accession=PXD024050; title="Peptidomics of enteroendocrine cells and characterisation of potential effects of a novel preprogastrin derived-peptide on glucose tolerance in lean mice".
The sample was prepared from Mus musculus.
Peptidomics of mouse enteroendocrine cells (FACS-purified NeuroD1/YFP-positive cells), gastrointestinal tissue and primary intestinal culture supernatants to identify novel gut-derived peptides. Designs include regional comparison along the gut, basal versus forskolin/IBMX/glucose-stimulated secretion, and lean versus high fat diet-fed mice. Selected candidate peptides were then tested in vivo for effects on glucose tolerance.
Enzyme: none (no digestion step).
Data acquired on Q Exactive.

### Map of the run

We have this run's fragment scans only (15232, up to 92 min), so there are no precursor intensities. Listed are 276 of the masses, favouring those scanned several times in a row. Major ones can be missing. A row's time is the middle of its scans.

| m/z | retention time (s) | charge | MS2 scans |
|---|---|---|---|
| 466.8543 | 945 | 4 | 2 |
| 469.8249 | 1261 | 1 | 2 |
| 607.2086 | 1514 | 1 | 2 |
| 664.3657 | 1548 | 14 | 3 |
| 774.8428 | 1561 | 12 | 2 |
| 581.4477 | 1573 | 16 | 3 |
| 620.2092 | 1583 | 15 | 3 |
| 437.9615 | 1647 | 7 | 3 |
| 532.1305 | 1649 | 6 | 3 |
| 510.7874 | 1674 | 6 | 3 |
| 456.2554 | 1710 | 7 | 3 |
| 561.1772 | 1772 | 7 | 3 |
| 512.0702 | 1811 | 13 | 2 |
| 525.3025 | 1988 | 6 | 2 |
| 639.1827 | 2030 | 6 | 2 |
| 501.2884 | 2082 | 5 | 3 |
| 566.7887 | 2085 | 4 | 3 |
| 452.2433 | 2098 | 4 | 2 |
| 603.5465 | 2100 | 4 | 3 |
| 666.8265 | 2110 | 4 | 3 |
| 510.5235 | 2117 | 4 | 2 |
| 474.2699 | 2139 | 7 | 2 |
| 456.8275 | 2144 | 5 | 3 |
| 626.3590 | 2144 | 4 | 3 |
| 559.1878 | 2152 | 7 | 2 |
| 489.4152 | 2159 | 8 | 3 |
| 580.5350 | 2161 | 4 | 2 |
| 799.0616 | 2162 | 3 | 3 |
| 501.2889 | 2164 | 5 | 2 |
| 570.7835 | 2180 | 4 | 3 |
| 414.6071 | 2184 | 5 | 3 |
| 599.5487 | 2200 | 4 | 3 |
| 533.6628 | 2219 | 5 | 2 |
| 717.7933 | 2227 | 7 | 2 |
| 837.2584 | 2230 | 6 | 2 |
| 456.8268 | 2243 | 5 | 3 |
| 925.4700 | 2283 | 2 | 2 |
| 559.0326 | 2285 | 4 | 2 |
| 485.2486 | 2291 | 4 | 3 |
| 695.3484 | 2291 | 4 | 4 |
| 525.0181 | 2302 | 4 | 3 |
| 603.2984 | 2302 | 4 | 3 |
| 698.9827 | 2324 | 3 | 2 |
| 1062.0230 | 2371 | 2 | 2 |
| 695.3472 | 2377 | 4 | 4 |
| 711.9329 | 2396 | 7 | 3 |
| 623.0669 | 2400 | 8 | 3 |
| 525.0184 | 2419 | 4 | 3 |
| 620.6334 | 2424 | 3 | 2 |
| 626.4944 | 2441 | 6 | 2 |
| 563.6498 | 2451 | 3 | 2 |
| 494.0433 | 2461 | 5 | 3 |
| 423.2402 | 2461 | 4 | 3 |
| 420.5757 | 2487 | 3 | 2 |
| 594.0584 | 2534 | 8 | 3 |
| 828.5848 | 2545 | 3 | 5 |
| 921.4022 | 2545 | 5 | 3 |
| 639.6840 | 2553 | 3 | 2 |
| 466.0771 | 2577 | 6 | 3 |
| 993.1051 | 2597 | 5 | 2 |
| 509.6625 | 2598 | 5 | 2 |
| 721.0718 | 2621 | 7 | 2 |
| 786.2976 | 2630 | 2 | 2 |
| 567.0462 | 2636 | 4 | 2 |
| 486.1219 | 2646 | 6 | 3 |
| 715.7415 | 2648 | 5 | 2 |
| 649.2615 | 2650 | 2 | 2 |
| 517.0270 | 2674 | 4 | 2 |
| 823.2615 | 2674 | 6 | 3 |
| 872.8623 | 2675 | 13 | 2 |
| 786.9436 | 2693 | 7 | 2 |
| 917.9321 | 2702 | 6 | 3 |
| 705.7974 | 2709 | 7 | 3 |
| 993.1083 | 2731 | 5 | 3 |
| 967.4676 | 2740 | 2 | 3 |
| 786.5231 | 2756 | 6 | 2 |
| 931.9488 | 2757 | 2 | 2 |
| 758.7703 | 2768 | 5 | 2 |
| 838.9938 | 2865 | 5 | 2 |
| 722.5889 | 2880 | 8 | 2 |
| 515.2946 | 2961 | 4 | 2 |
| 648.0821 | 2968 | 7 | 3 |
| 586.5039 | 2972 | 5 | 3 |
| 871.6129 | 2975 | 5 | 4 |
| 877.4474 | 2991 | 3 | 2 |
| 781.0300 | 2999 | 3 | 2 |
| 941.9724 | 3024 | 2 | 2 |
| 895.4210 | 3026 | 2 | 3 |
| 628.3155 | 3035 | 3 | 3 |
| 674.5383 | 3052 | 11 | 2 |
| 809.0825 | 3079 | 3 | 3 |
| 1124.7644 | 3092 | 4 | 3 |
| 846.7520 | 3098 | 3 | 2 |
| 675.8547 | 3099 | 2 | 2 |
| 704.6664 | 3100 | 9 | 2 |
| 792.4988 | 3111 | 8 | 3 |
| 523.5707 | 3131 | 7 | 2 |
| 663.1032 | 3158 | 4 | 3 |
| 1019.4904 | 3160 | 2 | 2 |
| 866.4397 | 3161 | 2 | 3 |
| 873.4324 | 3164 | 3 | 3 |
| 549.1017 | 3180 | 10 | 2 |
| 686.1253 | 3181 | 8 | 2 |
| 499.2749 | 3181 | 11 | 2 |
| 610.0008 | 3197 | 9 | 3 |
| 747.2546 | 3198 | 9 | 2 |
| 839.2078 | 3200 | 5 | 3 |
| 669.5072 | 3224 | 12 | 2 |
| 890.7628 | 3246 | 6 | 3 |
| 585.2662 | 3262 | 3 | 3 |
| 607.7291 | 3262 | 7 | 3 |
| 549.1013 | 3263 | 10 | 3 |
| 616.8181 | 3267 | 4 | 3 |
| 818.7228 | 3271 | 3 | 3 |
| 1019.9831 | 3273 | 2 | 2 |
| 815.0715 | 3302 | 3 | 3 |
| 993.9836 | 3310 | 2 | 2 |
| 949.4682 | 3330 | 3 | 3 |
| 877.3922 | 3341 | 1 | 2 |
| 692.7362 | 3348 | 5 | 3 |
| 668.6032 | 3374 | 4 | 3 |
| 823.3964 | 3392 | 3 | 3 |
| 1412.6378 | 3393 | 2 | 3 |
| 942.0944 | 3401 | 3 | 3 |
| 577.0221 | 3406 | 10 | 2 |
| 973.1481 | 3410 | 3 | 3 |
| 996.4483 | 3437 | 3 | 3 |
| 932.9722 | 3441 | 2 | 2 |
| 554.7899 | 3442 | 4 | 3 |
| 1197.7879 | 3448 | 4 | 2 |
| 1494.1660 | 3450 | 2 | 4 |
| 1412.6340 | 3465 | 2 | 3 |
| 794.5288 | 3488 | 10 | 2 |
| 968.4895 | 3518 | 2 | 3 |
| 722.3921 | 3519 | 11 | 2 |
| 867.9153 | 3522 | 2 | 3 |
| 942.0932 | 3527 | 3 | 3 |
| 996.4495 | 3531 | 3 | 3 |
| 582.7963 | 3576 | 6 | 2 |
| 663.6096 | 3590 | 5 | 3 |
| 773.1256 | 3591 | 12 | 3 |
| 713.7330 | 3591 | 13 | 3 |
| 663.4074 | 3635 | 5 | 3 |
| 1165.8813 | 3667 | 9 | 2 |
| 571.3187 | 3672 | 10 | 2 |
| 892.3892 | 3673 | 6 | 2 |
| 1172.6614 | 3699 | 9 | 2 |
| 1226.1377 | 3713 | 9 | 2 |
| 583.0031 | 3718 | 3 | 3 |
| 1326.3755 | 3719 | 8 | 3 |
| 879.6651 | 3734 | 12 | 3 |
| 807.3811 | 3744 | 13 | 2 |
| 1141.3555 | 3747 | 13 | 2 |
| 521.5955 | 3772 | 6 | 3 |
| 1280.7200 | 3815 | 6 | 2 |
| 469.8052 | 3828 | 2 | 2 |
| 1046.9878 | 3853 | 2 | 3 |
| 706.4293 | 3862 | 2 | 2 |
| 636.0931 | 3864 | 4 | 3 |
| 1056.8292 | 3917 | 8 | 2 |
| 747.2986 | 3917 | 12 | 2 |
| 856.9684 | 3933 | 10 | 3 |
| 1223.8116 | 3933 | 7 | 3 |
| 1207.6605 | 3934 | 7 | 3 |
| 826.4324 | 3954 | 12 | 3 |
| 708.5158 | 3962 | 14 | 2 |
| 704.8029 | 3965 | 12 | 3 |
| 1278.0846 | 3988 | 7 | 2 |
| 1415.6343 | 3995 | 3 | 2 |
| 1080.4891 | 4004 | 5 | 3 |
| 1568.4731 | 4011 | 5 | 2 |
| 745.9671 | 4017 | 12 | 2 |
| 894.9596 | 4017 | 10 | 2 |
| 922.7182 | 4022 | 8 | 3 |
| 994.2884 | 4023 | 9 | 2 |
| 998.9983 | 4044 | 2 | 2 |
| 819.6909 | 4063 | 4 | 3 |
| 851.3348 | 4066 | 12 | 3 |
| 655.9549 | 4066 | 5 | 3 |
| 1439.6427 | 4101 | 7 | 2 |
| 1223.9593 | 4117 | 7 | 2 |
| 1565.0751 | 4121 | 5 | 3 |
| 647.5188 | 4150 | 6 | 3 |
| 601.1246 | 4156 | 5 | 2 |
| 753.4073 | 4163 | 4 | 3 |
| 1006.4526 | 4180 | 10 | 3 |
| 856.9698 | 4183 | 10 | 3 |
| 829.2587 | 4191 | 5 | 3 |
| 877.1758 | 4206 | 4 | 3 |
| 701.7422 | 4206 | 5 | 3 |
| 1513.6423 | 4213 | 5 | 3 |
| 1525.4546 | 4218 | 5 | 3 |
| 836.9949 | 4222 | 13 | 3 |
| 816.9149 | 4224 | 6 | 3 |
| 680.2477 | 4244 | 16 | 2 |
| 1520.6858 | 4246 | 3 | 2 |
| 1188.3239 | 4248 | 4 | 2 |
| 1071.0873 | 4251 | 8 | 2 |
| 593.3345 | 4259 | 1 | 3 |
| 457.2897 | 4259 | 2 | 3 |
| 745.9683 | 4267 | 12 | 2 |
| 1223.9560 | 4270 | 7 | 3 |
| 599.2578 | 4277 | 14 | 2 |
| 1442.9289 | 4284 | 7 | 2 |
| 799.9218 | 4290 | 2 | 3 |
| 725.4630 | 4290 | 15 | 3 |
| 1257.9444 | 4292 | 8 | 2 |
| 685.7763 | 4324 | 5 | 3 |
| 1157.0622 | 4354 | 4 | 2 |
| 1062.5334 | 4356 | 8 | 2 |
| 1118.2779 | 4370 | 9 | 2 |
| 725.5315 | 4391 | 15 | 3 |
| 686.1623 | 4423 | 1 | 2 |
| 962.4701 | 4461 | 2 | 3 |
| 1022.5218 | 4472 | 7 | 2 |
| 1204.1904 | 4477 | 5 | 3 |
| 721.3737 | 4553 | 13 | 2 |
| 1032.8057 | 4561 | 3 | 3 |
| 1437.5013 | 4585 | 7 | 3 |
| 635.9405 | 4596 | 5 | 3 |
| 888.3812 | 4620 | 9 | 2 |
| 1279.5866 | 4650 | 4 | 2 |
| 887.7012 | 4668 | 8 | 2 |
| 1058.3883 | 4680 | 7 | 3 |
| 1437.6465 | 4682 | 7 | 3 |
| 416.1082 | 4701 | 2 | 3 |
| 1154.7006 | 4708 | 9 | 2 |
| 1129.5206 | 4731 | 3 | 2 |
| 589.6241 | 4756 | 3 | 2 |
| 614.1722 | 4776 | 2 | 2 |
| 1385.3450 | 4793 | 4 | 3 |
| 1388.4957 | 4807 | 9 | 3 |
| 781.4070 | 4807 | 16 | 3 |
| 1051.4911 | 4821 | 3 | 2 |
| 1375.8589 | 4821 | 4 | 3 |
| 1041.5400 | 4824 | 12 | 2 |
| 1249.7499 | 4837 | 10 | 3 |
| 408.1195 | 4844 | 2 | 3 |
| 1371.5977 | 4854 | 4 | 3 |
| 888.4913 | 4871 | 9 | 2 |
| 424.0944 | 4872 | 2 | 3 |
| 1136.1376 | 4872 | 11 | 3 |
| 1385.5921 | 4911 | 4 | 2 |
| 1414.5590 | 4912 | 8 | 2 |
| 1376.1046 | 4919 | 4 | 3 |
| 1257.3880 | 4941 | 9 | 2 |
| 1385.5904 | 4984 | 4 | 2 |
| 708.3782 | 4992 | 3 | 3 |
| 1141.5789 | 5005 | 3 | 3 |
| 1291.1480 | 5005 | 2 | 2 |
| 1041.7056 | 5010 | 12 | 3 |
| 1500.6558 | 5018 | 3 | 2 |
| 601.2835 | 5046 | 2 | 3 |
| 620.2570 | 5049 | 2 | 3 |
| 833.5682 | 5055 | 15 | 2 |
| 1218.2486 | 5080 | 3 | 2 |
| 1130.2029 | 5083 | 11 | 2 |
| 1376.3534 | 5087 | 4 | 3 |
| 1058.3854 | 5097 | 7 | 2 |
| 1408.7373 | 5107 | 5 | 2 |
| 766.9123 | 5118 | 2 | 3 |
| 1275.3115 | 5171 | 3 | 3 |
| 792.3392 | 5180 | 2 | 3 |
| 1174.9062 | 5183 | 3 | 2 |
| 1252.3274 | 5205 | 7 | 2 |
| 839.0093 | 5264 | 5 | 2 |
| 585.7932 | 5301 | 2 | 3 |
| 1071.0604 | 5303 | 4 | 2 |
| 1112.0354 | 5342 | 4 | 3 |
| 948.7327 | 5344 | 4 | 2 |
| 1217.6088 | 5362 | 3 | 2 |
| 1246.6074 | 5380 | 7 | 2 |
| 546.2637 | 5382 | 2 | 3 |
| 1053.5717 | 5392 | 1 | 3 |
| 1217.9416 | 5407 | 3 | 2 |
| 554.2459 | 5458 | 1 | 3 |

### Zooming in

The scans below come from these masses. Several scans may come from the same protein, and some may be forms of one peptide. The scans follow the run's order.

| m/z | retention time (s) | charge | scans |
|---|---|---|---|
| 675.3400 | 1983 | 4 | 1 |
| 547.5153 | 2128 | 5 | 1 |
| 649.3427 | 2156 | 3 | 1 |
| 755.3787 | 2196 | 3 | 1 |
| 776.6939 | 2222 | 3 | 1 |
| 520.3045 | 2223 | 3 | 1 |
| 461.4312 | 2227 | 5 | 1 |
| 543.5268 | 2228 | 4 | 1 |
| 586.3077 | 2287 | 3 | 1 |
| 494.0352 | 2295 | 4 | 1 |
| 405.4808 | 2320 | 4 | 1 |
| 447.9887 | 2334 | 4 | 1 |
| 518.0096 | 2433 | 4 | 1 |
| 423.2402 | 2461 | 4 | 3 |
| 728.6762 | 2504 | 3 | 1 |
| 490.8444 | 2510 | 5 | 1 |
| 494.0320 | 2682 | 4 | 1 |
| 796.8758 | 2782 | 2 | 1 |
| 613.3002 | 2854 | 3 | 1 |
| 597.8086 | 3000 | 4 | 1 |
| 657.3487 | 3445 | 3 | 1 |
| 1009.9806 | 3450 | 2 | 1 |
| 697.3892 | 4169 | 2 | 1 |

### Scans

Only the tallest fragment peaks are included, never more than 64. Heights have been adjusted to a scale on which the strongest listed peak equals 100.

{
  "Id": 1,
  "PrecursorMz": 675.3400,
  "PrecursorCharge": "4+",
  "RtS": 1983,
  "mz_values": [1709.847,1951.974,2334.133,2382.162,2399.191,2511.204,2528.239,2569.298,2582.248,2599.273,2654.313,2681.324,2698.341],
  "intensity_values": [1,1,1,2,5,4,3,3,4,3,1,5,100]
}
Peak identities: 1709.847 = b16-17; 2334.133 = b21-17; 2382.162 = y21-17; 2399.191 = y21; 2511.204 = y22-17; 2528.239 = y22; 2582.248 = y23-17; 2599.273 = y23; 2698.341 = precursor
Proposed peptide: VAEGLATRREGMRANNPEQNRLSE
Estimated confidence: 0.60
Runners-up: none
Protein: Staphylococcal nuclease domain-containing protein 1 (Snd1, Q78PY7), if the peptide is right

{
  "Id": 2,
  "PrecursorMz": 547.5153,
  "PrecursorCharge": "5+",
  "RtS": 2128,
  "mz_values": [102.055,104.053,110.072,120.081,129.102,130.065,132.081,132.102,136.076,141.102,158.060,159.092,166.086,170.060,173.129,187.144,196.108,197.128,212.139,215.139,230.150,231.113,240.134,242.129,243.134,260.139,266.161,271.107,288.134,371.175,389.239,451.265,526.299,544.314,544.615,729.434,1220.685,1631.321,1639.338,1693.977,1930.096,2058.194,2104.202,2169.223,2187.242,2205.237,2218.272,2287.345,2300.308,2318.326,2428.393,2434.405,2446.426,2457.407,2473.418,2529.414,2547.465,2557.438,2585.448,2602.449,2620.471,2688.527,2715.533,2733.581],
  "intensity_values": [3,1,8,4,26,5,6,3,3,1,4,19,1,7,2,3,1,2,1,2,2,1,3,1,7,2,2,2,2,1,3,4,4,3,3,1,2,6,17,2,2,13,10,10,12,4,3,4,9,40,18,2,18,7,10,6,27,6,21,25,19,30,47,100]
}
Peak identities: 102.055 = imm. E; 110.072 = imm. H; 132.102 = y1; 159.092 = imm. W; 243.134 = y2-18; 260.139 = a2; 288.134 = b2; 389.239 = y3; 451.265 = y11^3; 526.299 = y4; 1220.685 = y10-18; 2104.202 = y17; 2300.308 = y19-18; 2318.326 = y19; 2446.426 = y20; 2473.418 = b20; 2547.465 = y21; 2585.448 = b21-17; 2602.449 = b21
Proposed peptide: WTKTLPRKIEELKRSQNVHKEL
Estimated confidence: 0.90
Runners-up: none
Protein: Carboxylic ester hydrolase (Ces2g, E9PV38)

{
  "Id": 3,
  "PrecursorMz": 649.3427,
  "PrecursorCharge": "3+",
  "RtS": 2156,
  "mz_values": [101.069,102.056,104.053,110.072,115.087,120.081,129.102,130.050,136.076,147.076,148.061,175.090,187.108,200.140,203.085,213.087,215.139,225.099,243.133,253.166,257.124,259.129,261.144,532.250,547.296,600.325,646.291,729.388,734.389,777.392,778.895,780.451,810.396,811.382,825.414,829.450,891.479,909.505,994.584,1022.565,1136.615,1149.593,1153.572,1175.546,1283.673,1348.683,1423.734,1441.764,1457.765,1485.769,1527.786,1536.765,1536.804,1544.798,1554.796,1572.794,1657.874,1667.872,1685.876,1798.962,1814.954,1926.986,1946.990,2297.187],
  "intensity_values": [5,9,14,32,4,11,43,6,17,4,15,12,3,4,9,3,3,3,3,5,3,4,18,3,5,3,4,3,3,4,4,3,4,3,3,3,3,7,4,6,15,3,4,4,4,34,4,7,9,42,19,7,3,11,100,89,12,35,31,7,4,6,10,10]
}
Peak identities: 102.056 = imm. E; 104.053 = imm. M; 110.072 = imm. H; 130.050 = y1-18; 148.061 = y1; 175.090 = a2; 200.140 = AK internal; 203.085 = b2; 213.087 = PD internal; 225.099 = HS internal; 243.133 = y2-18; 261.144 = y2; 734.389 = b13-18^2; 780.451 = b7; 810.396 = y7; 891.479 = b8-18; 909.505 = b8; 994.584 = a9; 1022.565 = b9; 1136.615 = b10; 1348.683 = b12; 1457.765 = a13; 1485.769 = b13; 1527.786 = y13-17; 1544.798 = y13; 1554.796 = b14-18; 1572.794 = b14; 1657.874 = a15; 1667.872 = b15-18; 1685.876 = b15; 1798.962 = b16; 1814.954 = y16
Proposed peptide: MAAKKHLEINPDHSIIE
Estimated confidence: 0.99
Runners-up: none
Protein: Heat shock protein HSP 90-alpha (Hsp90aa1, P07901)

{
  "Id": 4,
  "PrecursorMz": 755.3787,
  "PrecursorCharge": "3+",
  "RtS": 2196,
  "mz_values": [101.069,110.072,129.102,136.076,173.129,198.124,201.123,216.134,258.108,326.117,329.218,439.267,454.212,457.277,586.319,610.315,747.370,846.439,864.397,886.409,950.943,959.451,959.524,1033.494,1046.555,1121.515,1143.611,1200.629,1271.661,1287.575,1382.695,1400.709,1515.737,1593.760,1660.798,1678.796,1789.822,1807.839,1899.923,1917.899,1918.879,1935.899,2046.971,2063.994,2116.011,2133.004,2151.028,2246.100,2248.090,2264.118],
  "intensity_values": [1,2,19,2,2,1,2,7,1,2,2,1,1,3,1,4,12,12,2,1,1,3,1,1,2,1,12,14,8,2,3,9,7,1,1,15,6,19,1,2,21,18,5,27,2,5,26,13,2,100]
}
Peak identities: 101.069 = imm. Q; 110.072 = imm. H; 136.076 = imm. Y; 173.129 = a2; 198.124 = SK-18 internal; 201.123 = b2; 216.134 = SK internal; 258.108 = QE internal; 326.117 = y2; 329.218 = b3; 439.267 = b4-18; 454.212 = y3; 457.277 = b4; 586.319 = b5; 610.315 = y4; 747.370 = y5; 846.439 = y6; 959.451 = y16-18^2; 959.524 = y7; 1046.555 = y8; 1121.515 = b10; 1143.611 = y9; 1200.629 = y10; 1271.661 = y11; 1287.575 = b12-18; 1382.695 = y12-18; 1400.709 = y12; 1515.737 = y13; 1660.798 = y14-18; 1678.796 = y14; 1789.822 = y15-18; 1807.839 = y15; 1917.899 = y16-18; 1918.879 = y16-17; 1935.899 = y16; 2046.971 = y17-17; 2063.994 = y17; 2133.004 = y18-18; 2151.028 = y18; 2264.118 = precursor
Proposed peptide: ISKQEYDEAGPSIVHRKC[Carbamidomethyl]F
Estimated confidence: 0.99
Runners-up: none
Protein: Actin, aortic smooth muscle (Acta2, P62737) (or a close relative)

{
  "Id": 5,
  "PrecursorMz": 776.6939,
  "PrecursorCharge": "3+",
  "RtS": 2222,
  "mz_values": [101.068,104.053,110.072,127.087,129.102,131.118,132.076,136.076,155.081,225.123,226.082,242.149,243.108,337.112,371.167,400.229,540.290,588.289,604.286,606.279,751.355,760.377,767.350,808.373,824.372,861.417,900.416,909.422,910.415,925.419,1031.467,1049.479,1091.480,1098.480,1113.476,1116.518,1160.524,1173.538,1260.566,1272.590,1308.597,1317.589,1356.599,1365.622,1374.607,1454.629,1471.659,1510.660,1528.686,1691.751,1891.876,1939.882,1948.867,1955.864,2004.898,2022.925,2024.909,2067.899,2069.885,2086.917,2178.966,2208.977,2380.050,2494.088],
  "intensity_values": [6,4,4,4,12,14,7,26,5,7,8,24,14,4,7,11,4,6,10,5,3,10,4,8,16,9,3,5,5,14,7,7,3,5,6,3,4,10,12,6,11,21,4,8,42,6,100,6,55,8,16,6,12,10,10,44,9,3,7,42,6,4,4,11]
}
Peak identities: 104.053 = imm. M; 136.076 = imm. Y; 225.123 = b2-17; 242.149 = b2; 400.229 = y3; 540.290 = y5-64; 604.286 = y5; 767.350 = y6; 824.372 = y7; 861.417 = y8-64; 925.419 = y8; 1049.479 = y10-64; 1113.476 = y10; 1272.590 = b13; 1891.876 = y19-64; 1955.864 = y19; 2022.925 = y20-64; 2069.885 = y20-17; 2086.917 = y20
Proposed peptide: LQMGTNRGASQAGMTGYGM[Oxidation]PRQ
Estimated confidence: 0.75
Runners-up: LQMGTNRGASQAGM[Oxidation]TGYGMPRQ (confidence 0.15)
The peaks do not settle the modification site.
Protein: Transgelin-2 (Tagln2, Q9WVA4)

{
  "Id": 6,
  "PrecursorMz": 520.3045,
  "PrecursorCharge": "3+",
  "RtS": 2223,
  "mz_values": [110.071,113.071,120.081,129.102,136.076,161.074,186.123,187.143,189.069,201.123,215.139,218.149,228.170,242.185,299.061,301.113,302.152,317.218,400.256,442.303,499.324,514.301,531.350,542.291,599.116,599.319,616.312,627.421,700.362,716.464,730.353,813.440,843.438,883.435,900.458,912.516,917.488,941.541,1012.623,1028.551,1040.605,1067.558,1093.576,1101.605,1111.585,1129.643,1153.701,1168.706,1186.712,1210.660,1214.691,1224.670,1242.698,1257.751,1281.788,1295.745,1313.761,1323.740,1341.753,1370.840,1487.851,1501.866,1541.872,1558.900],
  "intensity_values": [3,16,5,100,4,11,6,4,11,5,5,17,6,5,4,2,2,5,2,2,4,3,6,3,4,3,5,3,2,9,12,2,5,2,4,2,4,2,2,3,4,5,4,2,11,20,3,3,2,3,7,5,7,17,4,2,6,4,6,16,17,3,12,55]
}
Peak identities: 161.074 = a2; 189.069 = b2; 201.123 = y2-17; 218.149 = y2; 301.113 = GEN internal; 302.152 = b3; 317.218 = y3; 400.256 = LGKT internal; 442.303 = KTIV internal; 514.301 = precursor-18^3; 531.350 = y5; 616.312 = b6; 716.464 = y7; 730.353 = b7; 843.438 = b8; 883.435 = b9-17; 900.458 = b9; 1028.551 = b10; 1111.585 = b11-18; 1224.670 = b12-18; 1257.751 = y12; 1313.761 = a13; 1323.740 = b13-18; 1341.753 = b13; 1370.840 = y13; 1501.866 = y14; 1558.900 = precursor
Proposed peptide: GMLKGENLGKTIVKA
Estimated confidence: 0.99
Runners-up: none
Protein: Prostaglandin reductase 1 (Ptgr1, Q91YR9)

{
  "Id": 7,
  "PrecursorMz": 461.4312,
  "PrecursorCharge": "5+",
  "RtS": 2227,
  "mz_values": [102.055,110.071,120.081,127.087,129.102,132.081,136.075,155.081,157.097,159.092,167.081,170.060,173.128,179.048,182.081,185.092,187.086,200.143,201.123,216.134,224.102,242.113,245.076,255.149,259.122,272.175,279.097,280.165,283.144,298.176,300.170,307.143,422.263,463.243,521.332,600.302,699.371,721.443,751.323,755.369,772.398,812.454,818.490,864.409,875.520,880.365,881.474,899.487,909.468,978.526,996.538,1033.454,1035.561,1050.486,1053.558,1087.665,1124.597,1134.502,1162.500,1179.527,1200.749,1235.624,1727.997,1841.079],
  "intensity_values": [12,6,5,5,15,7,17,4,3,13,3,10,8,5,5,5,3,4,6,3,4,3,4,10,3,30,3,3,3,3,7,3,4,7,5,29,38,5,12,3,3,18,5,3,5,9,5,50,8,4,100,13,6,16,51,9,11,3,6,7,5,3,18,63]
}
Peak identities: 102.055 = imm. E; 110.071 = imm. H; 127.087 = GP-28 internal; 136.075 = imm. Y; 155.081 = GP internal; 157.097 = PS-28 internal; 159.092 = imm. W; 167.081 = PS-18 internal; 173.128 = IS-28 internal; 179.048 = y1; 185.092 = PS internal; 201.123 = IS internal; 216.134 = SK internal; 224.102 = GPS-18 internal; 242.113 = GPS internal; 245.076 = DE internal; 272.175 = a2; 279.097 = YD internal; 280.165 = PSI-18 internal; 298.176 = PSI internal; 300.170 = b2; 307.143 = y2; 422.263 = HRK internal; 463.243 = y3; 521.332 = VHRK internal; 600.302 = y4; 699.371 = y5; 755.369 = b6-17; 772.398 = b6; 812.454 = y6; 881.474 = y7-18; 899.487 = y7; 978.526 = y8-18; 996.538 = y8; 1033.454 = b8-17; 1050.486 = b8; 1053.558 = y9; 1124.597 = y10; 1162.500 = b9-17; 1179.527 = b9; 1235.624 = y11-18
Proposed peptide: WISKQEYDEAGPSIVHRKC[Carbamidomethyl]
Estimated confidence: 0.99
Runners-up: none
Protein: Actin, aortic smooth muscle (Acta2, P62737) (or a close relative)

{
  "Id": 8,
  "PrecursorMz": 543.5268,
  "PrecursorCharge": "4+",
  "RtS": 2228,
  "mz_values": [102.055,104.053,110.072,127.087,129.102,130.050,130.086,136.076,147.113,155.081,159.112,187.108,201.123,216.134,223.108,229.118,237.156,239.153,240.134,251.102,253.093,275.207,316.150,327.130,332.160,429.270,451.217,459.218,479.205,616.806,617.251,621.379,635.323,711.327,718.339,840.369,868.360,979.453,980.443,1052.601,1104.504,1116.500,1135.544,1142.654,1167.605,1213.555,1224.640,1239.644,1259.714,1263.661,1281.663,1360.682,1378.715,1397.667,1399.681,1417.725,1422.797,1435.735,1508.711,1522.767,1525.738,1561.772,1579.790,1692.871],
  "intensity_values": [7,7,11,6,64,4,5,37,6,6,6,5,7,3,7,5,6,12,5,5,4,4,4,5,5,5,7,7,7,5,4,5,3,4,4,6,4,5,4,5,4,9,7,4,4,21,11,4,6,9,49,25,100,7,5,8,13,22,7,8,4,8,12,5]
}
Peak identities: 102.055 = imm. E; 104.053 = imm. M; 127.087 = GP-28 internal; 129.102 = y1-18; 130.086 = y1-17; 136.076 = imm. Y; 147.113 = y1; 155.081 = GP internal; 159.112 = SV-28 internal; 187.108 = SV internal; 201.123 = VE-28 internal; 216.134 = SK internal; 223.108 = a2; 229.118 = VE internal; 237.156 = y4-17^2; 251.102 = b2; 275.207 = y2; 316.150 = SVE internal; 327.130 = PGGD internal; 332.160 = b3-18; 621.379 = y5; 718.339 = b7-18; 1052.601 = y9; 1224.640 = y11; 1263.661 = y12-18; 1281.663 = y12; 1378.715 = y13; 1417.725 = y14-18; 1435.735 = y14; 1522.767 = y15; 1561.772 = y16-18; 1579.790 = y16; 1692.871 = y17
Proposed peptide: YSVELGSGPGGDMTAKMSKKK
Estimated confidence: 0.99
Runners-up: none
Protein: Potassium-transporting ATPase alpha chain 1 (Atp4a, Q64436)

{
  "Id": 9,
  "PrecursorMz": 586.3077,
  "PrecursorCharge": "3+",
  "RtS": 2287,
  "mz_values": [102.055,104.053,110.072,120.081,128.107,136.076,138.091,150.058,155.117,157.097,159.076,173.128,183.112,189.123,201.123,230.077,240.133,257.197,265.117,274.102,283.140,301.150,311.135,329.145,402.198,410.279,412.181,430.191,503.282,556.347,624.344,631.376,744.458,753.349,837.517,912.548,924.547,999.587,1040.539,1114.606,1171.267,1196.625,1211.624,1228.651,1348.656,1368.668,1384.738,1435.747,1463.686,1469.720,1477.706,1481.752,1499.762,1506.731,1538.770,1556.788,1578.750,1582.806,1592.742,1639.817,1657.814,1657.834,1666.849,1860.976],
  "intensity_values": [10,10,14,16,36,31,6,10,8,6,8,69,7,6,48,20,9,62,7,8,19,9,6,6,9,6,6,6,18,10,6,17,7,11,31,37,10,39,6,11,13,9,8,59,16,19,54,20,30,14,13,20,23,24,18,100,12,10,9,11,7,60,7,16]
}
Peak identities: 157.097 = GV internal; 159.076 = TG internal; 173.128 = a2; 183.112 = b2-18; 189.123 = y2; 201.123 = b2; 230.077 = ND internal; 240.133 = b3-18; 257.197 = KK internal; 274.102 = TGD internal; 329.145 = VND internal; 402.198 = a5; 412.181 = b5-18; 430.191 = b5; 503.282 = y5; 631.376 = y6; 744.458 = y7; 912.548 = y9; 999.587 = y10; 1114.606 = y11; 1211.624 = y12-17; 1228.651 = y12; 1384.738 = y14; 1435.747 = b15-18; 1481.752 = y15-18; 1499.762 = y15; 1538.770 = y16-18; 1556.788 = y16; 1639.817 = y17-18; 1657.834 = y17
Proposed peptide: VTGDGVNDSPALKKADIG
Estimated confidence: 0.99
Runners-up: none
Protein: Potassium-transporting ATPase alpha chain 1 (Atp4a, Q64436) (or a close relative)

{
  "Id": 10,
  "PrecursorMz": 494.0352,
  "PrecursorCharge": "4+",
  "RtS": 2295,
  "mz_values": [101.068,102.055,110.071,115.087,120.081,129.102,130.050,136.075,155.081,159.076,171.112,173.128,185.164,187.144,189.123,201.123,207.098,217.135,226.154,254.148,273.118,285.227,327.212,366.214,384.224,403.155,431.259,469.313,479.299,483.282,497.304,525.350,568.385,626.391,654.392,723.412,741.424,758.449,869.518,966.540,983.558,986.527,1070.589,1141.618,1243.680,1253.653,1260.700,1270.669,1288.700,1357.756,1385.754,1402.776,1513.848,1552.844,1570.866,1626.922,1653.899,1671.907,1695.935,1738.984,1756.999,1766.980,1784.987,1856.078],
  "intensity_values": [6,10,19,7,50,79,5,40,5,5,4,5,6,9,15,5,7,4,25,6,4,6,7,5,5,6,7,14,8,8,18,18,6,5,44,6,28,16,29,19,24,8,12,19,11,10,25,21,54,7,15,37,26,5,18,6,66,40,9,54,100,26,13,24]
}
Peak identities: 102.055 = imm. E; 120.081 = imm. F; 159.076 = SA internal; 171.112 = b2; 189.123 = y2; 226.154 = PK internal; 273.118 = NSA internal; 327.212 = b3; 384.224 = PKGT internal; 483.282 = b9-18^2; 497.304 = PKGTI internal; 525.350 = b5; 654.392 = b6; 723.412 = b7-18; 741.424 = b7; 869.518 = b8; 966.540 = b9-17; 983.558 = b9; 1070.589 = b10; 1141.618 = b11; 1260.700 = a12; 1270.669 = b12-18; 1288.700 = b12; 1357.756 = a13; 1385.754 = b13; 1513.848 = b14; 1552.844 = b15-18; 1570.866 = b15; 1653.899 = b16-18; 1671.907 = b16; 1756.999 = a17; 1766.980 = b17-18; 1784.987 = b17
Proposed peptide: VARVVESKNSAFPKGTIVA
Estimated confidence: 0.99
Runners-up: none
Protein: Prostaglandin reductase 1 (Ptgr1, Q91YR9)

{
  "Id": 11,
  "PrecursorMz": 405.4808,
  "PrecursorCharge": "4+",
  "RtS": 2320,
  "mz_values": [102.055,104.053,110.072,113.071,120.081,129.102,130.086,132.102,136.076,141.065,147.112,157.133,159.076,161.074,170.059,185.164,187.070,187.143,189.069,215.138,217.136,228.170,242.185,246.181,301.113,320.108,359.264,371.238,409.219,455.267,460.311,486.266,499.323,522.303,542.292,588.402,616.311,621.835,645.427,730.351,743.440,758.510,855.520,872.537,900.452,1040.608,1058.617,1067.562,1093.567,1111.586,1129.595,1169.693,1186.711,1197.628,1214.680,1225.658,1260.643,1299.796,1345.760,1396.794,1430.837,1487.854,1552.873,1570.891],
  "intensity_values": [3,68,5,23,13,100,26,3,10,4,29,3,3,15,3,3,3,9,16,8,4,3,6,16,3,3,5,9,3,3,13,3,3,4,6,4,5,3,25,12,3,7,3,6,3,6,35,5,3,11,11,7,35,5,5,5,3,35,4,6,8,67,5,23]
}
Peak identities: 102.055 = imm. E; 104.053 = imm. M; 129.102 = y1-18; 130.086 = y1-17; 147.112 = y1; 159.076 = GE-28 internal; 161.074 = a2; 187.070 = GE internal; 187.143 = TI-28 internal; 189.069 = b2; 215.138 = TI internal; 228.170 = y2-18; 242.185 = LK internal; 246.181 = y2; 301.113 = GEN internal; 320.108 = b3; 359.264 = y3; 460.311 = y4; 588.402 = y5; 645.427 = y6; 758.510 = y7; 855.520 = y8-17; 1040.608 = y10-18; 1058.617 = y10; 1169.693 = y11-17; 1186.711 = y11; 1260.643 = b12; 1299.796 = y12; 1430.837 = y13; 1487.854 = y14
Proposed peptide: MGMLKGENLGKTIVK
Estimated confidence: 0.99
Runners-up: none
Protein: Prostaglandin reductase 1 (Ptgr1, Q91YR9)

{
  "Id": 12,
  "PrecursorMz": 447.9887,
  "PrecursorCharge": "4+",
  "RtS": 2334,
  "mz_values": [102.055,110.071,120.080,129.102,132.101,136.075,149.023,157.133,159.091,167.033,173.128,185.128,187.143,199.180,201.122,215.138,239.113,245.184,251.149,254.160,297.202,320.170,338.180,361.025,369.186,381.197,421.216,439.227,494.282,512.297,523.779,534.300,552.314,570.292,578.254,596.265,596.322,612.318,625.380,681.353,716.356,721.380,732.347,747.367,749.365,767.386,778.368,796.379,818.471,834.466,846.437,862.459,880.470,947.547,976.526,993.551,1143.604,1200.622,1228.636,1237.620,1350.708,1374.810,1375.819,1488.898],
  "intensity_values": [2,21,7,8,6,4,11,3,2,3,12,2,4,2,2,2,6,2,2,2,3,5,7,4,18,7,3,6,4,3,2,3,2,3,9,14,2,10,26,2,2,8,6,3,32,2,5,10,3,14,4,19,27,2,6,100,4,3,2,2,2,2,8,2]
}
Peak identities: 102.055 = imm. E; 110.071 = imm. H; 132.101 = y1; 173.128 = a2; 187.143 = TL-28 internal; 201.122 = b2; 215.138 = TL internal; 239.113 = HT internal; 245.184 = y2; 251.149 = IH internal; 254.160 = PR internal; 320.170 = b3-18; 338.180 = b3; 369.186 = DPR internal; 381.197 = SRH internal; 421.216 = b4-18; 439.227 = b4; 494.282 = SRHL internal; 534.300 = b5-18; 552.314 = b5; 612.318 = PRDSR internal; 625.380 = y5; 681.353 = b6; 778.368 = b7-18; 796.379 = b7; 976.526 = y8-17; 993.551 = y8; 1237.620 = y10; 1350.708 = y11
Proposed peptide: SIHTLEDPRDSRHLL
Estimated confidence: 0.99
Runners-up: none
Protein: Potassium-transporting ATPase alpha chain 1 (Atp4a, Q64436)

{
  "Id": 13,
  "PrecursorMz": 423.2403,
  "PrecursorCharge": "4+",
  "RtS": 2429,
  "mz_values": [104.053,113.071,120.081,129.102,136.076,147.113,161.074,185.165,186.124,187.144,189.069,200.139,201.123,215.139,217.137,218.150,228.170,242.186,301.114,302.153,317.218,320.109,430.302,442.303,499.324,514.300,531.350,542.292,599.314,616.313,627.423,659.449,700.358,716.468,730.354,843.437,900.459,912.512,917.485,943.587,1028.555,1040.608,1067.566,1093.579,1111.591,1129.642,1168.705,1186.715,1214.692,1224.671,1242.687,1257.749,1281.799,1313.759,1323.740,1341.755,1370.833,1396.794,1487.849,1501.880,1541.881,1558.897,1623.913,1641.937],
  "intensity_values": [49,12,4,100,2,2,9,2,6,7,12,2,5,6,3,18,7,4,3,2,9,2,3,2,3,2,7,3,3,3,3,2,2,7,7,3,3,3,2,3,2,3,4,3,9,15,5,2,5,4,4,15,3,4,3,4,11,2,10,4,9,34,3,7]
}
Relative to scan 11, this peptide measures about 71.04 Da heavier. Shared peaks include that scan's b2 and b3. Moved by the same mass: scan 11's y1 to 218.150 (y2 here), y2 to 317.218 (y3 here), y3 to 430.302 (y4 here), y4 to 531.350 (y5 here), y5 to 659.449 (y6 here).
Peak identities: 104.053 = imm. M; 161.074 = a2; 186.124 = KG internal; 187.144 = TI-28 internal; 189.069 = b2; 200.139 = y2-18; 201.123 = y2-17; 215.139 = TI internal; 218.150 = y2; 228.170 = VK internal; 242.186 = LK internal; 301.114 = GEN internal; 302.153 = GML internal; 317.218 = y3; 320.109 = b3; 430.302 = y4; 442.303 = KTIV internal; 531.350 = y5; 659.449 = y6; 716.468 = y7; 943.587 = y9; 1257.749 = y12; 1370.833 = y13; 1501.880 = y14; 1541.881 = y15-17; 1558.897 = y15
Proposed peptide: MGMLKGENLGKTIVKA
Estimated confidence: 0.99
Runners-up: none
Protein: Prostaglandin reductase 1 (Ptgr1, Q91YR9)

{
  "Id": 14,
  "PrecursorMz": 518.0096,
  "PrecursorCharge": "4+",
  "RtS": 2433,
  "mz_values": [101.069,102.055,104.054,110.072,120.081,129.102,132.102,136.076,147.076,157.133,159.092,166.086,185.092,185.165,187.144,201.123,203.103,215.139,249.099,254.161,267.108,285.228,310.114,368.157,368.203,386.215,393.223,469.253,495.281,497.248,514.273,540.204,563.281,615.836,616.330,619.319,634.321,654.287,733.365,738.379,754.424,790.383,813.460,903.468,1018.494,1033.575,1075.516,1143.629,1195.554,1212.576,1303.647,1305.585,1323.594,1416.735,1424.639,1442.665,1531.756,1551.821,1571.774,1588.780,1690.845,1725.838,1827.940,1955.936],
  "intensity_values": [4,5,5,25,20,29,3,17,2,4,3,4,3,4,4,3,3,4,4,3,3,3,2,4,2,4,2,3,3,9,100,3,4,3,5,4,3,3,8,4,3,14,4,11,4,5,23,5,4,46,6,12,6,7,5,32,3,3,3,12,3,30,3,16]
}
Peak identities: 102.055 = imm. E; 110.072 = imm. H; 120.081 = imm. F; 147.076 = y1; 187.144 = a2; 215.139 = b2; 249.099 = EH-18 internal; 254.161 = PR internal; 267.108 = EH internal; 310.114 = HGD internal; 368.157 = TEH internal; 368.203 = PRN internal; 497.248 = y4-17; 514.273 = y4; 1303.647 = y11; 1416.735 = y12; 1531.756 = y13; 1588.780 = y14; 1725.838 = y15; 1955.936 = y17
Proposed peptide: ITEHGDLGNSRFLDPRNQ
Estimated confidence: 0.98
Runners-up: none
Protein: F-actin-capping protein subunit alpha-1 (Capza1, P47753)

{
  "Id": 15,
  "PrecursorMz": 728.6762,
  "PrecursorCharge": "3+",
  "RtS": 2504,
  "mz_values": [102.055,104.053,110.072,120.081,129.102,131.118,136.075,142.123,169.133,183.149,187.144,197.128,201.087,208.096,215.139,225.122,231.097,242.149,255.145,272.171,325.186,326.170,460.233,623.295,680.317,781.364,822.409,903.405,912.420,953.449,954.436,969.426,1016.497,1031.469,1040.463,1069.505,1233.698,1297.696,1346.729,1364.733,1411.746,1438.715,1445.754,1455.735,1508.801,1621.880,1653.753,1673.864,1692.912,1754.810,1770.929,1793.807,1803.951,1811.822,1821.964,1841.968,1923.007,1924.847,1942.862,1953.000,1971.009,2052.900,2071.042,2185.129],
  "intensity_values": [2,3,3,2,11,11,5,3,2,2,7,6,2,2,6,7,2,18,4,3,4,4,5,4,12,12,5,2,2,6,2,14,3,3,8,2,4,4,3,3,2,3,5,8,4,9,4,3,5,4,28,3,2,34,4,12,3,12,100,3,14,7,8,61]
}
Peak identities: 104.053 = imm. M; 136.075 = imm. Y; 225.122 = b2-17; 242.149 = b2; 255.145 = y2-17; 272.171 = y2; 460.233 = y4; 623.295 = y5; 680.317 = y6; 781.364 = y7; 969.426 = y9; 1016.497 = b10; 1040.463 = y10; 1653.753 = y16; 1754.810 = y17; 1793.807 = y18-18; 1811.822 = y18; 1924.847 = y19-18; 1942.862 = y19; 2052.900 = y20-18
Proposed peptide: LQMGTNRGASQAGMTGYGMPR
Estimated confidence: 0.99
Runners-up: none
Protein: Transgelin-2 (Tagln2, Q9WVA4)

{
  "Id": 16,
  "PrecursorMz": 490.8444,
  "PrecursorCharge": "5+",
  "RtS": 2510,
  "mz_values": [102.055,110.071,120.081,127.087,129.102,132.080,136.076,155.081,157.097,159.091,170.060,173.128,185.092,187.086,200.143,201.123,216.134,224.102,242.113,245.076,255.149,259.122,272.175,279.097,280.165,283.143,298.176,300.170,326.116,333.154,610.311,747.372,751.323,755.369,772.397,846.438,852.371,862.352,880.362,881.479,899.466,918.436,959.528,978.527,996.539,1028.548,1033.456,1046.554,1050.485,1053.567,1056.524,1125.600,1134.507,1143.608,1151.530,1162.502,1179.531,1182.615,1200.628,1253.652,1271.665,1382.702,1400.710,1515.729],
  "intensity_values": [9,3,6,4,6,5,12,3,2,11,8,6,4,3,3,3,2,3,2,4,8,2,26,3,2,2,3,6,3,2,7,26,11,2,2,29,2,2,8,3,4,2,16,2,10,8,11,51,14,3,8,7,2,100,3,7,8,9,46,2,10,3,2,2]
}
Relative to scan 7, this peptide measures about 147.07 Da heavier. Shared peaks include scan 7's b2, b6, b8 and b9. Shifted by that mass: that scan's y1 to 326.116 (y2 here), y3 to 610.311 (y4 here), y4 to 747.372 (y5 here), y5 to 846.438 (y6 here), y6 to 959.528 (y7 here).
Peak identities: 102.055 = imm. E; 110.071 = imm. H; 120.081 = imm. F; 127.087 = GP-28 internal; 136.076 = imm. Y; 155.081 = GP internal; 157.097 = PS-28 internal; 159.091 = imm. W; 173.128 = IS-28 internal; 185.092 = PS internal; 201.123 = IS internal; 216.134 = SK internal; 224.102 = GPS-18 internal; 242.113 = GPS internal; 245.076 = DE internal; 272.175 = a2; 279.097 = YD internal; 280.165 = PSI-18 internal; 298.176 = PSI internal; 300.170 = b2; 326.116 = y2; 610.311 = y4; 747.372 = y5; 755.369 = y19^3; 772.397 = b6; 846.438 = y6; 918.436 = b7-17; 959.528 = y7; 1028.548 = y8-18; 1033.456 = b8-17; 1046.554 = y8; 1050.485 = b8; 1125.600 = y9-18; 1143.608 = y9; 1151.530 = a9; 1162.502 = b9-17; 1179.531 = b9; 1182.615 = y10-18; 1200.628 = y10; 1253.652 = y11-18; 1271.665 = y11; 1382.702 = y12-18; 1400.710 = y12; 1515.729 = y13
Proposed peptide: WISKQEYDEAGPSIVHRKC[Carbamidomethyl]F
Estimated confidence: 0.99
Runners-up: none
Protein: Actin, aortic smooth muscle (Acta2, P62737) (or a close relative)

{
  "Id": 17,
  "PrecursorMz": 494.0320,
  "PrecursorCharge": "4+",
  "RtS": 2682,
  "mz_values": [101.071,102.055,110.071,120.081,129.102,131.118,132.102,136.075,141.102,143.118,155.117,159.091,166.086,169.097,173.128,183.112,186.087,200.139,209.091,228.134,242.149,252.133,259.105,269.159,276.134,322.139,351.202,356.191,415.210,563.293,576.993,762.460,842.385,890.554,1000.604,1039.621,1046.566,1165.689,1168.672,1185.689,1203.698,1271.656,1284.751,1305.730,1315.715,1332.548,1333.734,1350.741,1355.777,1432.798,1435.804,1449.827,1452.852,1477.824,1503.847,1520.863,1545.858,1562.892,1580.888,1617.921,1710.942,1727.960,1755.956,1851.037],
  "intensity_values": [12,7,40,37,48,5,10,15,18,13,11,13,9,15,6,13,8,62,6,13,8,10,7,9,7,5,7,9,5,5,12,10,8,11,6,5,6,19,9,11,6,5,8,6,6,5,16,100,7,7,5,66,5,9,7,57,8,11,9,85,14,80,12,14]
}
Peak identities: 101.071 = imm. Q; 120.081 = imm. F; 141.102 = PA-28 internal; 166.086 = y1; 169.097 = PA internal; 186.087 = GQ internal; 200.139 = a2; 228.134 = b2; 242.149 = IQ internal; 276.134 = y2-18; 356.191 = b3; 762.460 = y6; 890.554 = y7; 1165.689 = y9; 1333.734 = y11-17; 1432.798 = y12-17; 1449.827 = y12; 1503.847 = y13-17; 1520.863 = y13; 1617.921 = y14
Proposed peptide: NIQPAVGQFQKARKLQF
Estimated confidence: 0.99
Runners-up: none
Protein: Carboxylic ester hydrolase (Ces2g, E9PV38)

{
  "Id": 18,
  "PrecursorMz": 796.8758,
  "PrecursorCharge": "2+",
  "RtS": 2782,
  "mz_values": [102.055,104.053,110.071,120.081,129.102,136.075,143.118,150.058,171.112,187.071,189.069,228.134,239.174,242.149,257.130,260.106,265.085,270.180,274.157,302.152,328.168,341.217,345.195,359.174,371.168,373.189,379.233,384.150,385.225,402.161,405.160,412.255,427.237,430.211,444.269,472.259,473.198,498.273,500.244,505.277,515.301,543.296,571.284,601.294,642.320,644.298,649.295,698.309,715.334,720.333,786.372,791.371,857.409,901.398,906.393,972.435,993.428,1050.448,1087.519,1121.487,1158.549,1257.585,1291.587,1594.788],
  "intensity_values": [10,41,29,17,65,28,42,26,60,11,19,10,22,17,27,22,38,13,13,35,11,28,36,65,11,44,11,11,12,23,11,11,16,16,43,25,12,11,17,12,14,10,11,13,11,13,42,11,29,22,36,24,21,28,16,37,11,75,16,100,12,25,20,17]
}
Peak identities: 104.053 = imm. M; 143.118 = a2; 150.058 = y1; 171.112 = b2; 187.071 = DA internal; 189.069 = MG internal; 242.149 = GIA internal; 260.106 = AMG internal; 265.085 = y2; 274.157 = a3; 302.152 = b3; 359.174 = b4; 373.189 = AMGI internal; 472.259 = b5; 515.301 = a6; 543.296 = b6; 649.295 = y6; 720.333 = y7; 791.371 = y8; 906.393 = y9; 993.428 = y10; 1050.448 = y11; 1121.487 = y12; 1291.587 = y14
Proposed peptide: VAMGIAGSDAAKNAADM
Estimated confidence: 0.99
Runners-up: none
Protein: Potassium-transporting ATPase alpha chain 1 (Atp4a, Q64436)

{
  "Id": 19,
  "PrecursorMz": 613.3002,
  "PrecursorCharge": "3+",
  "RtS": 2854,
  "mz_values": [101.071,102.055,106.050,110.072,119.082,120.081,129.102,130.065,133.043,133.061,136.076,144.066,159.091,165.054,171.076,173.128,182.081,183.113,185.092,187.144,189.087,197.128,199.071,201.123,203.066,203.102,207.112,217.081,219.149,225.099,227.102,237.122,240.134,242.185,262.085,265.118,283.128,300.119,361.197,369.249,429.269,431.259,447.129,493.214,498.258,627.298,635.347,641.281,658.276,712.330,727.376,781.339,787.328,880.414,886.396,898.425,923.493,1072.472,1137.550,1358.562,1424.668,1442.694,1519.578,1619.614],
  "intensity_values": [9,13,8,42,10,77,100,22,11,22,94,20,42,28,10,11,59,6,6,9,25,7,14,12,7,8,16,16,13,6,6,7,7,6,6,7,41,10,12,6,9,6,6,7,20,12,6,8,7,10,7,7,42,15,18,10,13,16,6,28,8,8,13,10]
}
Peak identities: 102.055 = imm. E; 110.072 = imm. H; 136.076 = imm. Y; 159.091 = imm. W; 173.128 = a2; 182.081 = y1; 183.113 = b2-18; 201.123 = b2; 265.118 = y2-18; 283.128 = y2; 712.330 = b7; 781.339 = b8-18; 880.414 = b9-18; 898.425 = b9; 1137.550 = b11-18; 1424.668 = b13-18; 1442.694 = b13
Proposed peptide: VTTSHDASVKEWTITY
Estimated confidence: 0.90
Runners-up: none
Protein: WD repeat-containing protein 1 (Wdr1, O88342)

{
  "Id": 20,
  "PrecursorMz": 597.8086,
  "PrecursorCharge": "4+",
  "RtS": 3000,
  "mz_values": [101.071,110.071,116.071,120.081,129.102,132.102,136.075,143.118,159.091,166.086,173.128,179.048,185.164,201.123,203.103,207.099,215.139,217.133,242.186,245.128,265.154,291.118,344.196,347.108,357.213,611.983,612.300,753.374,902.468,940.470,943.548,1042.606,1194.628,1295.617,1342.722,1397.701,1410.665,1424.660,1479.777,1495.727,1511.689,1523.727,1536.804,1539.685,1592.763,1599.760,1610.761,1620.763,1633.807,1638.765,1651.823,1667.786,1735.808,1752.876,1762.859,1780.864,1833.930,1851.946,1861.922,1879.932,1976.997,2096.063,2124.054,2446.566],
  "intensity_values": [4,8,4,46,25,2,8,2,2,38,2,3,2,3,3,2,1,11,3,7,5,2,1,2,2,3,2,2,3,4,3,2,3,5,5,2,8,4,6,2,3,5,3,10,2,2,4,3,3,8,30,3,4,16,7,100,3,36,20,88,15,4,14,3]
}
Peak identities: 110.071 = imm. H; 120.081 = imm. F; 166.086 = y1; 217.133 = PF-28 internal; 242.186 = b2; 245.128 = PF internal; 265.154 = y2; 344.196 = VPF internal; 357.213 = b3; 940.470 = b17^2; 943.548 = b8; 1042.606 = b9; 1342.722 = b12; 1479.777 = b13; 1536.804 = b14; 1633.807 = b15-18; 1651.823 = b15; 1752.876 = a16; 1762.859 = b16-18; 1780.864 = b16; 1851.946 = a17; 1861.922 = b17-18; 1879.932 = b17; 1976.997 = b18; 2096.063 = a19; 2124.054 = b19
Proposed peptide: LKDVRPPHVNADHGDEVPFVF
Estimated confidence: 0.99
Runners-up: none
Protein: Carboxylic ester hydrolase (Ces2g, E9PV38)

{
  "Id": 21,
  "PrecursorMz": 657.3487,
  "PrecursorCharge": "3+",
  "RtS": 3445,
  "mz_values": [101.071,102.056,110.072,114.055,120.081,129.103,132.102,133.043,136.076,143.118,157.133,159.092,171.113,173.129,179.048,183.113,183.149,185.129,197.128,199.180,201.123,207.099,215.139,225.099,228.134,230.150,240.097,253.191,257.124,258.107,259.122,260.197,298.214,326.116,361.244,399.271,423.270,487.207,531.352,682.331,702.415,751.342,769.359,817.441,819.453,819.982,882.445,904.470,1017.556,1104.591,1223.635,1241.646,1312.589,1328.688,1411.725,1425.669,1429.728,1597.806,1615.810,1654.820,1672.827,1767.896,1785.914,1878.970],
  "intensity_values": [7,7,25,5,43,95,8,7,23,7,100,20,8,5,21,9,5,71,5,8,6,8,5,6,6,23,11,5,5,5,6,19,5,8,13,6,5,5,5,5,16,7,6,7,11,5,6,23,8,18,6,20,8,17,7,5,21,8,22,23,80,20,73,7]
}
Peak identities: 110.072 = imm. H; 132.102 = y1; 143.118 = LG-28 internal; 157.133 = a2; 159.092 = imm. W; 171.113 = LG internal; 173.129 = SI-28 internal; 183.113 = SI-18 internal; 185.129 = b2; 197.128 = LT-18 internal; 201.123 = SI internal; 215.139 = LT internal; 225.099 = SH internal; 230.150 = TK internal; 260.197 = y2; 298.214 = b3; 361.244 = y3; 531.352 = y5; 702.415 = y7; 817.441 = y8; 904.470 = y9; 1017.556 = y10; 1104.591 = y11; 1223.635 = y12-18; 1241.646 = y12; 1328.688 = y13; 1411.725 = y14-18; 1429.728 = y14; 1597.806 = y15-18; 1615.810 = y15; 1654.820 = y16-18; 1672.827 = y16; 1767.896 = y17-18; 1785.914 = y17
Proposed peptide: ALLGWTSHSISDGNGLTKL
Estimated confidence: 0.99
Runners-up: none
Protein: Prostaglandin reductase 1 (Ptgr1, Q91YR9)

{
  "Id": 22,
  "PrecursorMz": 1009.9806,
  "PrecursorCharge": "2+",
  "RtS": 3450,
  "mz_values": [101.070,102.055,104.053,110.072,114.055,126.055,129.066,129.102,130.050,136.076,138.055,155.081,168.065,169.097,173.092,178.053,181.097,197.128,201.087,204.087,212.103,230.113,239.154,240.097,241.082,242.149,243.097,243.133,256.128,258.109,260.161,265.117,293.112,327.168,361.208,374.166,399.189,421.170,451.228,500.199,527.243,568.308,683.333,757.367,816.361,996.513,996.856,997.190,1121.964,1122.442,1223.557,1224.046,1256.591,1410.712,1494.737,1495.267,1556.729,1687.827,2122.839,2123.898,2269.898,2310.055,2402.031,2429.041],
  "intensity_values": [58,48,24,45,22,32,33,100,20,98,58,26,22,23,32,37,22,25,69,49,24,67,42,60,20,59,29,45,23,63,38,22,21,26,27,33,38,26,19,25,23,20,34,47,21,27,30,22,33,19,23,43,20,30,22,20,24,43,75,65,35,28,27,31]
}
Peak identities: 101.070 = imm. Q; 102.055 = imm. E; 104.053 = imm. M; 173.092 = a2; 201.087 = b2; 242.149 = y2-18; 243.133 = y2-17; 260.161 = y2; 361.208 = y3; 1687.827 = y16
Proposed peptide: AEMPASALQDGC[Carbamidomethyl]KDIATQL
Estimated confidence: 0.60
Runners-up: none
Protein: Alkaline phosphatase (Alpi, F8VPQ6), if the peptide is right

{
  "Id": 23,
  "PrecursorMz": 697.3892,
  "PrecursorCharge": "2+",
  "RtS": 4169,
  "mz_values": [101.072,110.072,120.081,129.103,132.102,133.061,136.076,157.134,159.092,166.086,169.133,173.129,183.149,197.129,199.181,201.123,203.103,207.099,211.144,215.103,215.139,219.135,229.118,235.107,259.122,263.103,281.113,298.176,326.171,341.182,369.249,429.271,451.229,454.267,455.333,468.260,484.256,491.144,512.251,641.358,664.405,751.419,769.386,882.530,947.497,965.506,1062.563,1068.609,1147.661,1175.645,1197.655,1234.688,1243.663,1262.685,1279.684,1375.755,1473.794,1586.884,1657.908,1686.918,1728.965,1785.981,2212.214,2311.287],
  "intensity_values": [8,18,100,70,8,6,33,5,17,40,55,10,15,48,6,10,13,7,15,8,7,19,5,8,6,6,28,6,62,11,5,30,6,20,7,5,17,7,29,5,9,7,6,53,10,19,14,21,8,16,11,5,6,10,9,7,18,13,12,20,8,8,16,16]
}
Peak identities: 132.102 = y1; 159.092 = imm. W; 169.133 = a2; 183.149 = LP-28 internal; 197.129 = b2; 201.123 = y2-18; 211.144 = LP internal; 219.135 = y2; 229.118 = VE internal; 298.176 = a3; 326.171 = b3; 341.182 = PDK internal; 429.271 = y4; 454.267 = PDKL internal; 484.256 = a4; 512.251 = b4; 664.405 = PDKLPL internal; 882.530 = y8; 947.497 = b8-18; 965.506 = b8; 1062.563 = b9; 1068.609 = y9; 1175.645 = b10; 1197.655 = y10; 1234.688 = a11; 1262.685 = b11; 1279.684 = y11-17
Proposed peptide: PVEWPDKLPLSL
Estimated confidence: 0.99
Runners-up: none
Protein: Prostaglandin reductase 1 (Ptgr1, Q91YR9)

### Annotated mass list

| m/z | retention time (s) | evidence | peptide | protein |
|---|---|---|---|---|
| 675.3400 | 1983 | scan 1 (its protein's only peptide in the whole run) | VAEGLATRREGMRANNPEQNRLSE (uncertain) | Snd1, if the peptide is right (rests on one peptide) |
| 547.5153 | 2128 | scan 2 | WTKTLPRKIEELKRSQNVHKEL | Ces2g |
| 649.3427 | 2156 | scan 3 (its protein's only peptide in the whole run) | MAAKKHLEINPDHSIIE | Hsp90aa1 (rests on one peptide) |
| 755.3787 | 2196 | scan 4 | ISKQEYDEAGPSIVHRKC[Carbamidomethyl]F | Acta2 (or a close relative) |
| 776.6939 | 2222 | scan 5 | LQMGTNRGASQAGMTGYGM[Oxidation]PRQ (site uncertain) | Tagln2 |
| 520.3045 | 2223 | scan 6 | GMLKGENLGKTIVKA | Ptgr1 |
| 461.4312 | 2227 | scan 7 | WISKQEYDEAGPSIVHRKC[Carbamidomethyl] | Acta2 (or a close relative) |
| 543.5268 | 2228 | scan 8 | YSVELGSGPGGDMTAKMSKKK | Atp4a |
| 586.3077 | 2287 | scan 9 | VTGDGVNDSPALKKADIG | Atp4a (or a close relative) |
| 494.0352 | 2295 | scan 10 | VARVVESKNSAFPKGTIVA | Ptgr1 |
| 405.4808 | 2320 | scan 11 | MGMLKGENLGKTIVK | Ptgr1 |
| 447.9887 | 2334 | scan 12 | SIHTLEDPRDSRHLL | Atp4a |
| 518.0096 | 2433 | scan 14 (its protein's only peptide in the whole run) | ITEHGDLGNSRFLDPRNQ | Capza1 (rests on one peptide) |
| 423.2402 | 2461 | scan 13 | MGMLKGENLGKTIVKA | Ptgr1 |
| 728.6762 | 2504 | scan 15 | LQMGTNRGASQAGMTGYGMPR | Tagln2 |
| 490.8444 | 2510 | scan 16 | WISKQEYDEAGPSIVHRKC[Carbamidomethyl]F | Acta2 (or a close relative) |
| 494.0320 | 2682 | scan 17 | NIQPAVGQFQKARKLQF | Ces2g |
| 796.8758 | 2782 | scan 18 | VAMGIAGSDAAKNAADM | Atp4a |
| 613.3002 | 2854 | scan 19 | VTTSHDASVKEWTITY | Wdr1 |
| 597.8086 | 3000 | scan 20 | LKDVRPPHVNADHGDEVPFVF | Ces2g |
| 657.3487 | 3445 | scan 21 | ALLGWTSHSISDGNGLTKL | Ptgr1 |
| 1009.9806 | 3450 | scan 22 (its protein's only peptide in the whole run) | AEMPASALQDGC[Carbamidomethyl]KDIATQL (uncertain) | Alpi, if the peptide is right (rests on one peptide) |
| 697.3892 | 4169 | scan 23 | PVEWPDKLPLSL | Ptgr1 |

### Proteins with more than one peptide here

- Scans 2, 17 and 20: 3 peptides of Carboxylic ester hydrolase (Ces2g, E9PV38). These scans cover residues 446-466 and 522-560 of its 560 residues.
- Scans 4, 7 and 16: 3 peptides of Actin, aortic smooth muscle (Acta2, P62737). These scans cover residues 358-377 of its 377 residues. Each could also come from a close relative.
- Scans 5 and 15: 2 peptides of Transgelin-2 (Tagln2, Q9WVA4). These scans cover residues 176-197 of its 199 residues.
- Scans 6, 10, 11, 13, 21 and 23: 6 peptides of Prostaglandin reductase 1 (Ptgr1, Q91YR9). These scans cover residues 68-117 and 314-329 of its 329 residues.
- Scans 8, 9, 12 and 18: 4 peptides of Potassium-transporting ATPase alpha chain 1 (Atp4a, Q64436). These scans cover residues 10-30, 501-515 and 724-758 of its 1034 residues. 1 of the peptides could also come from a close relative.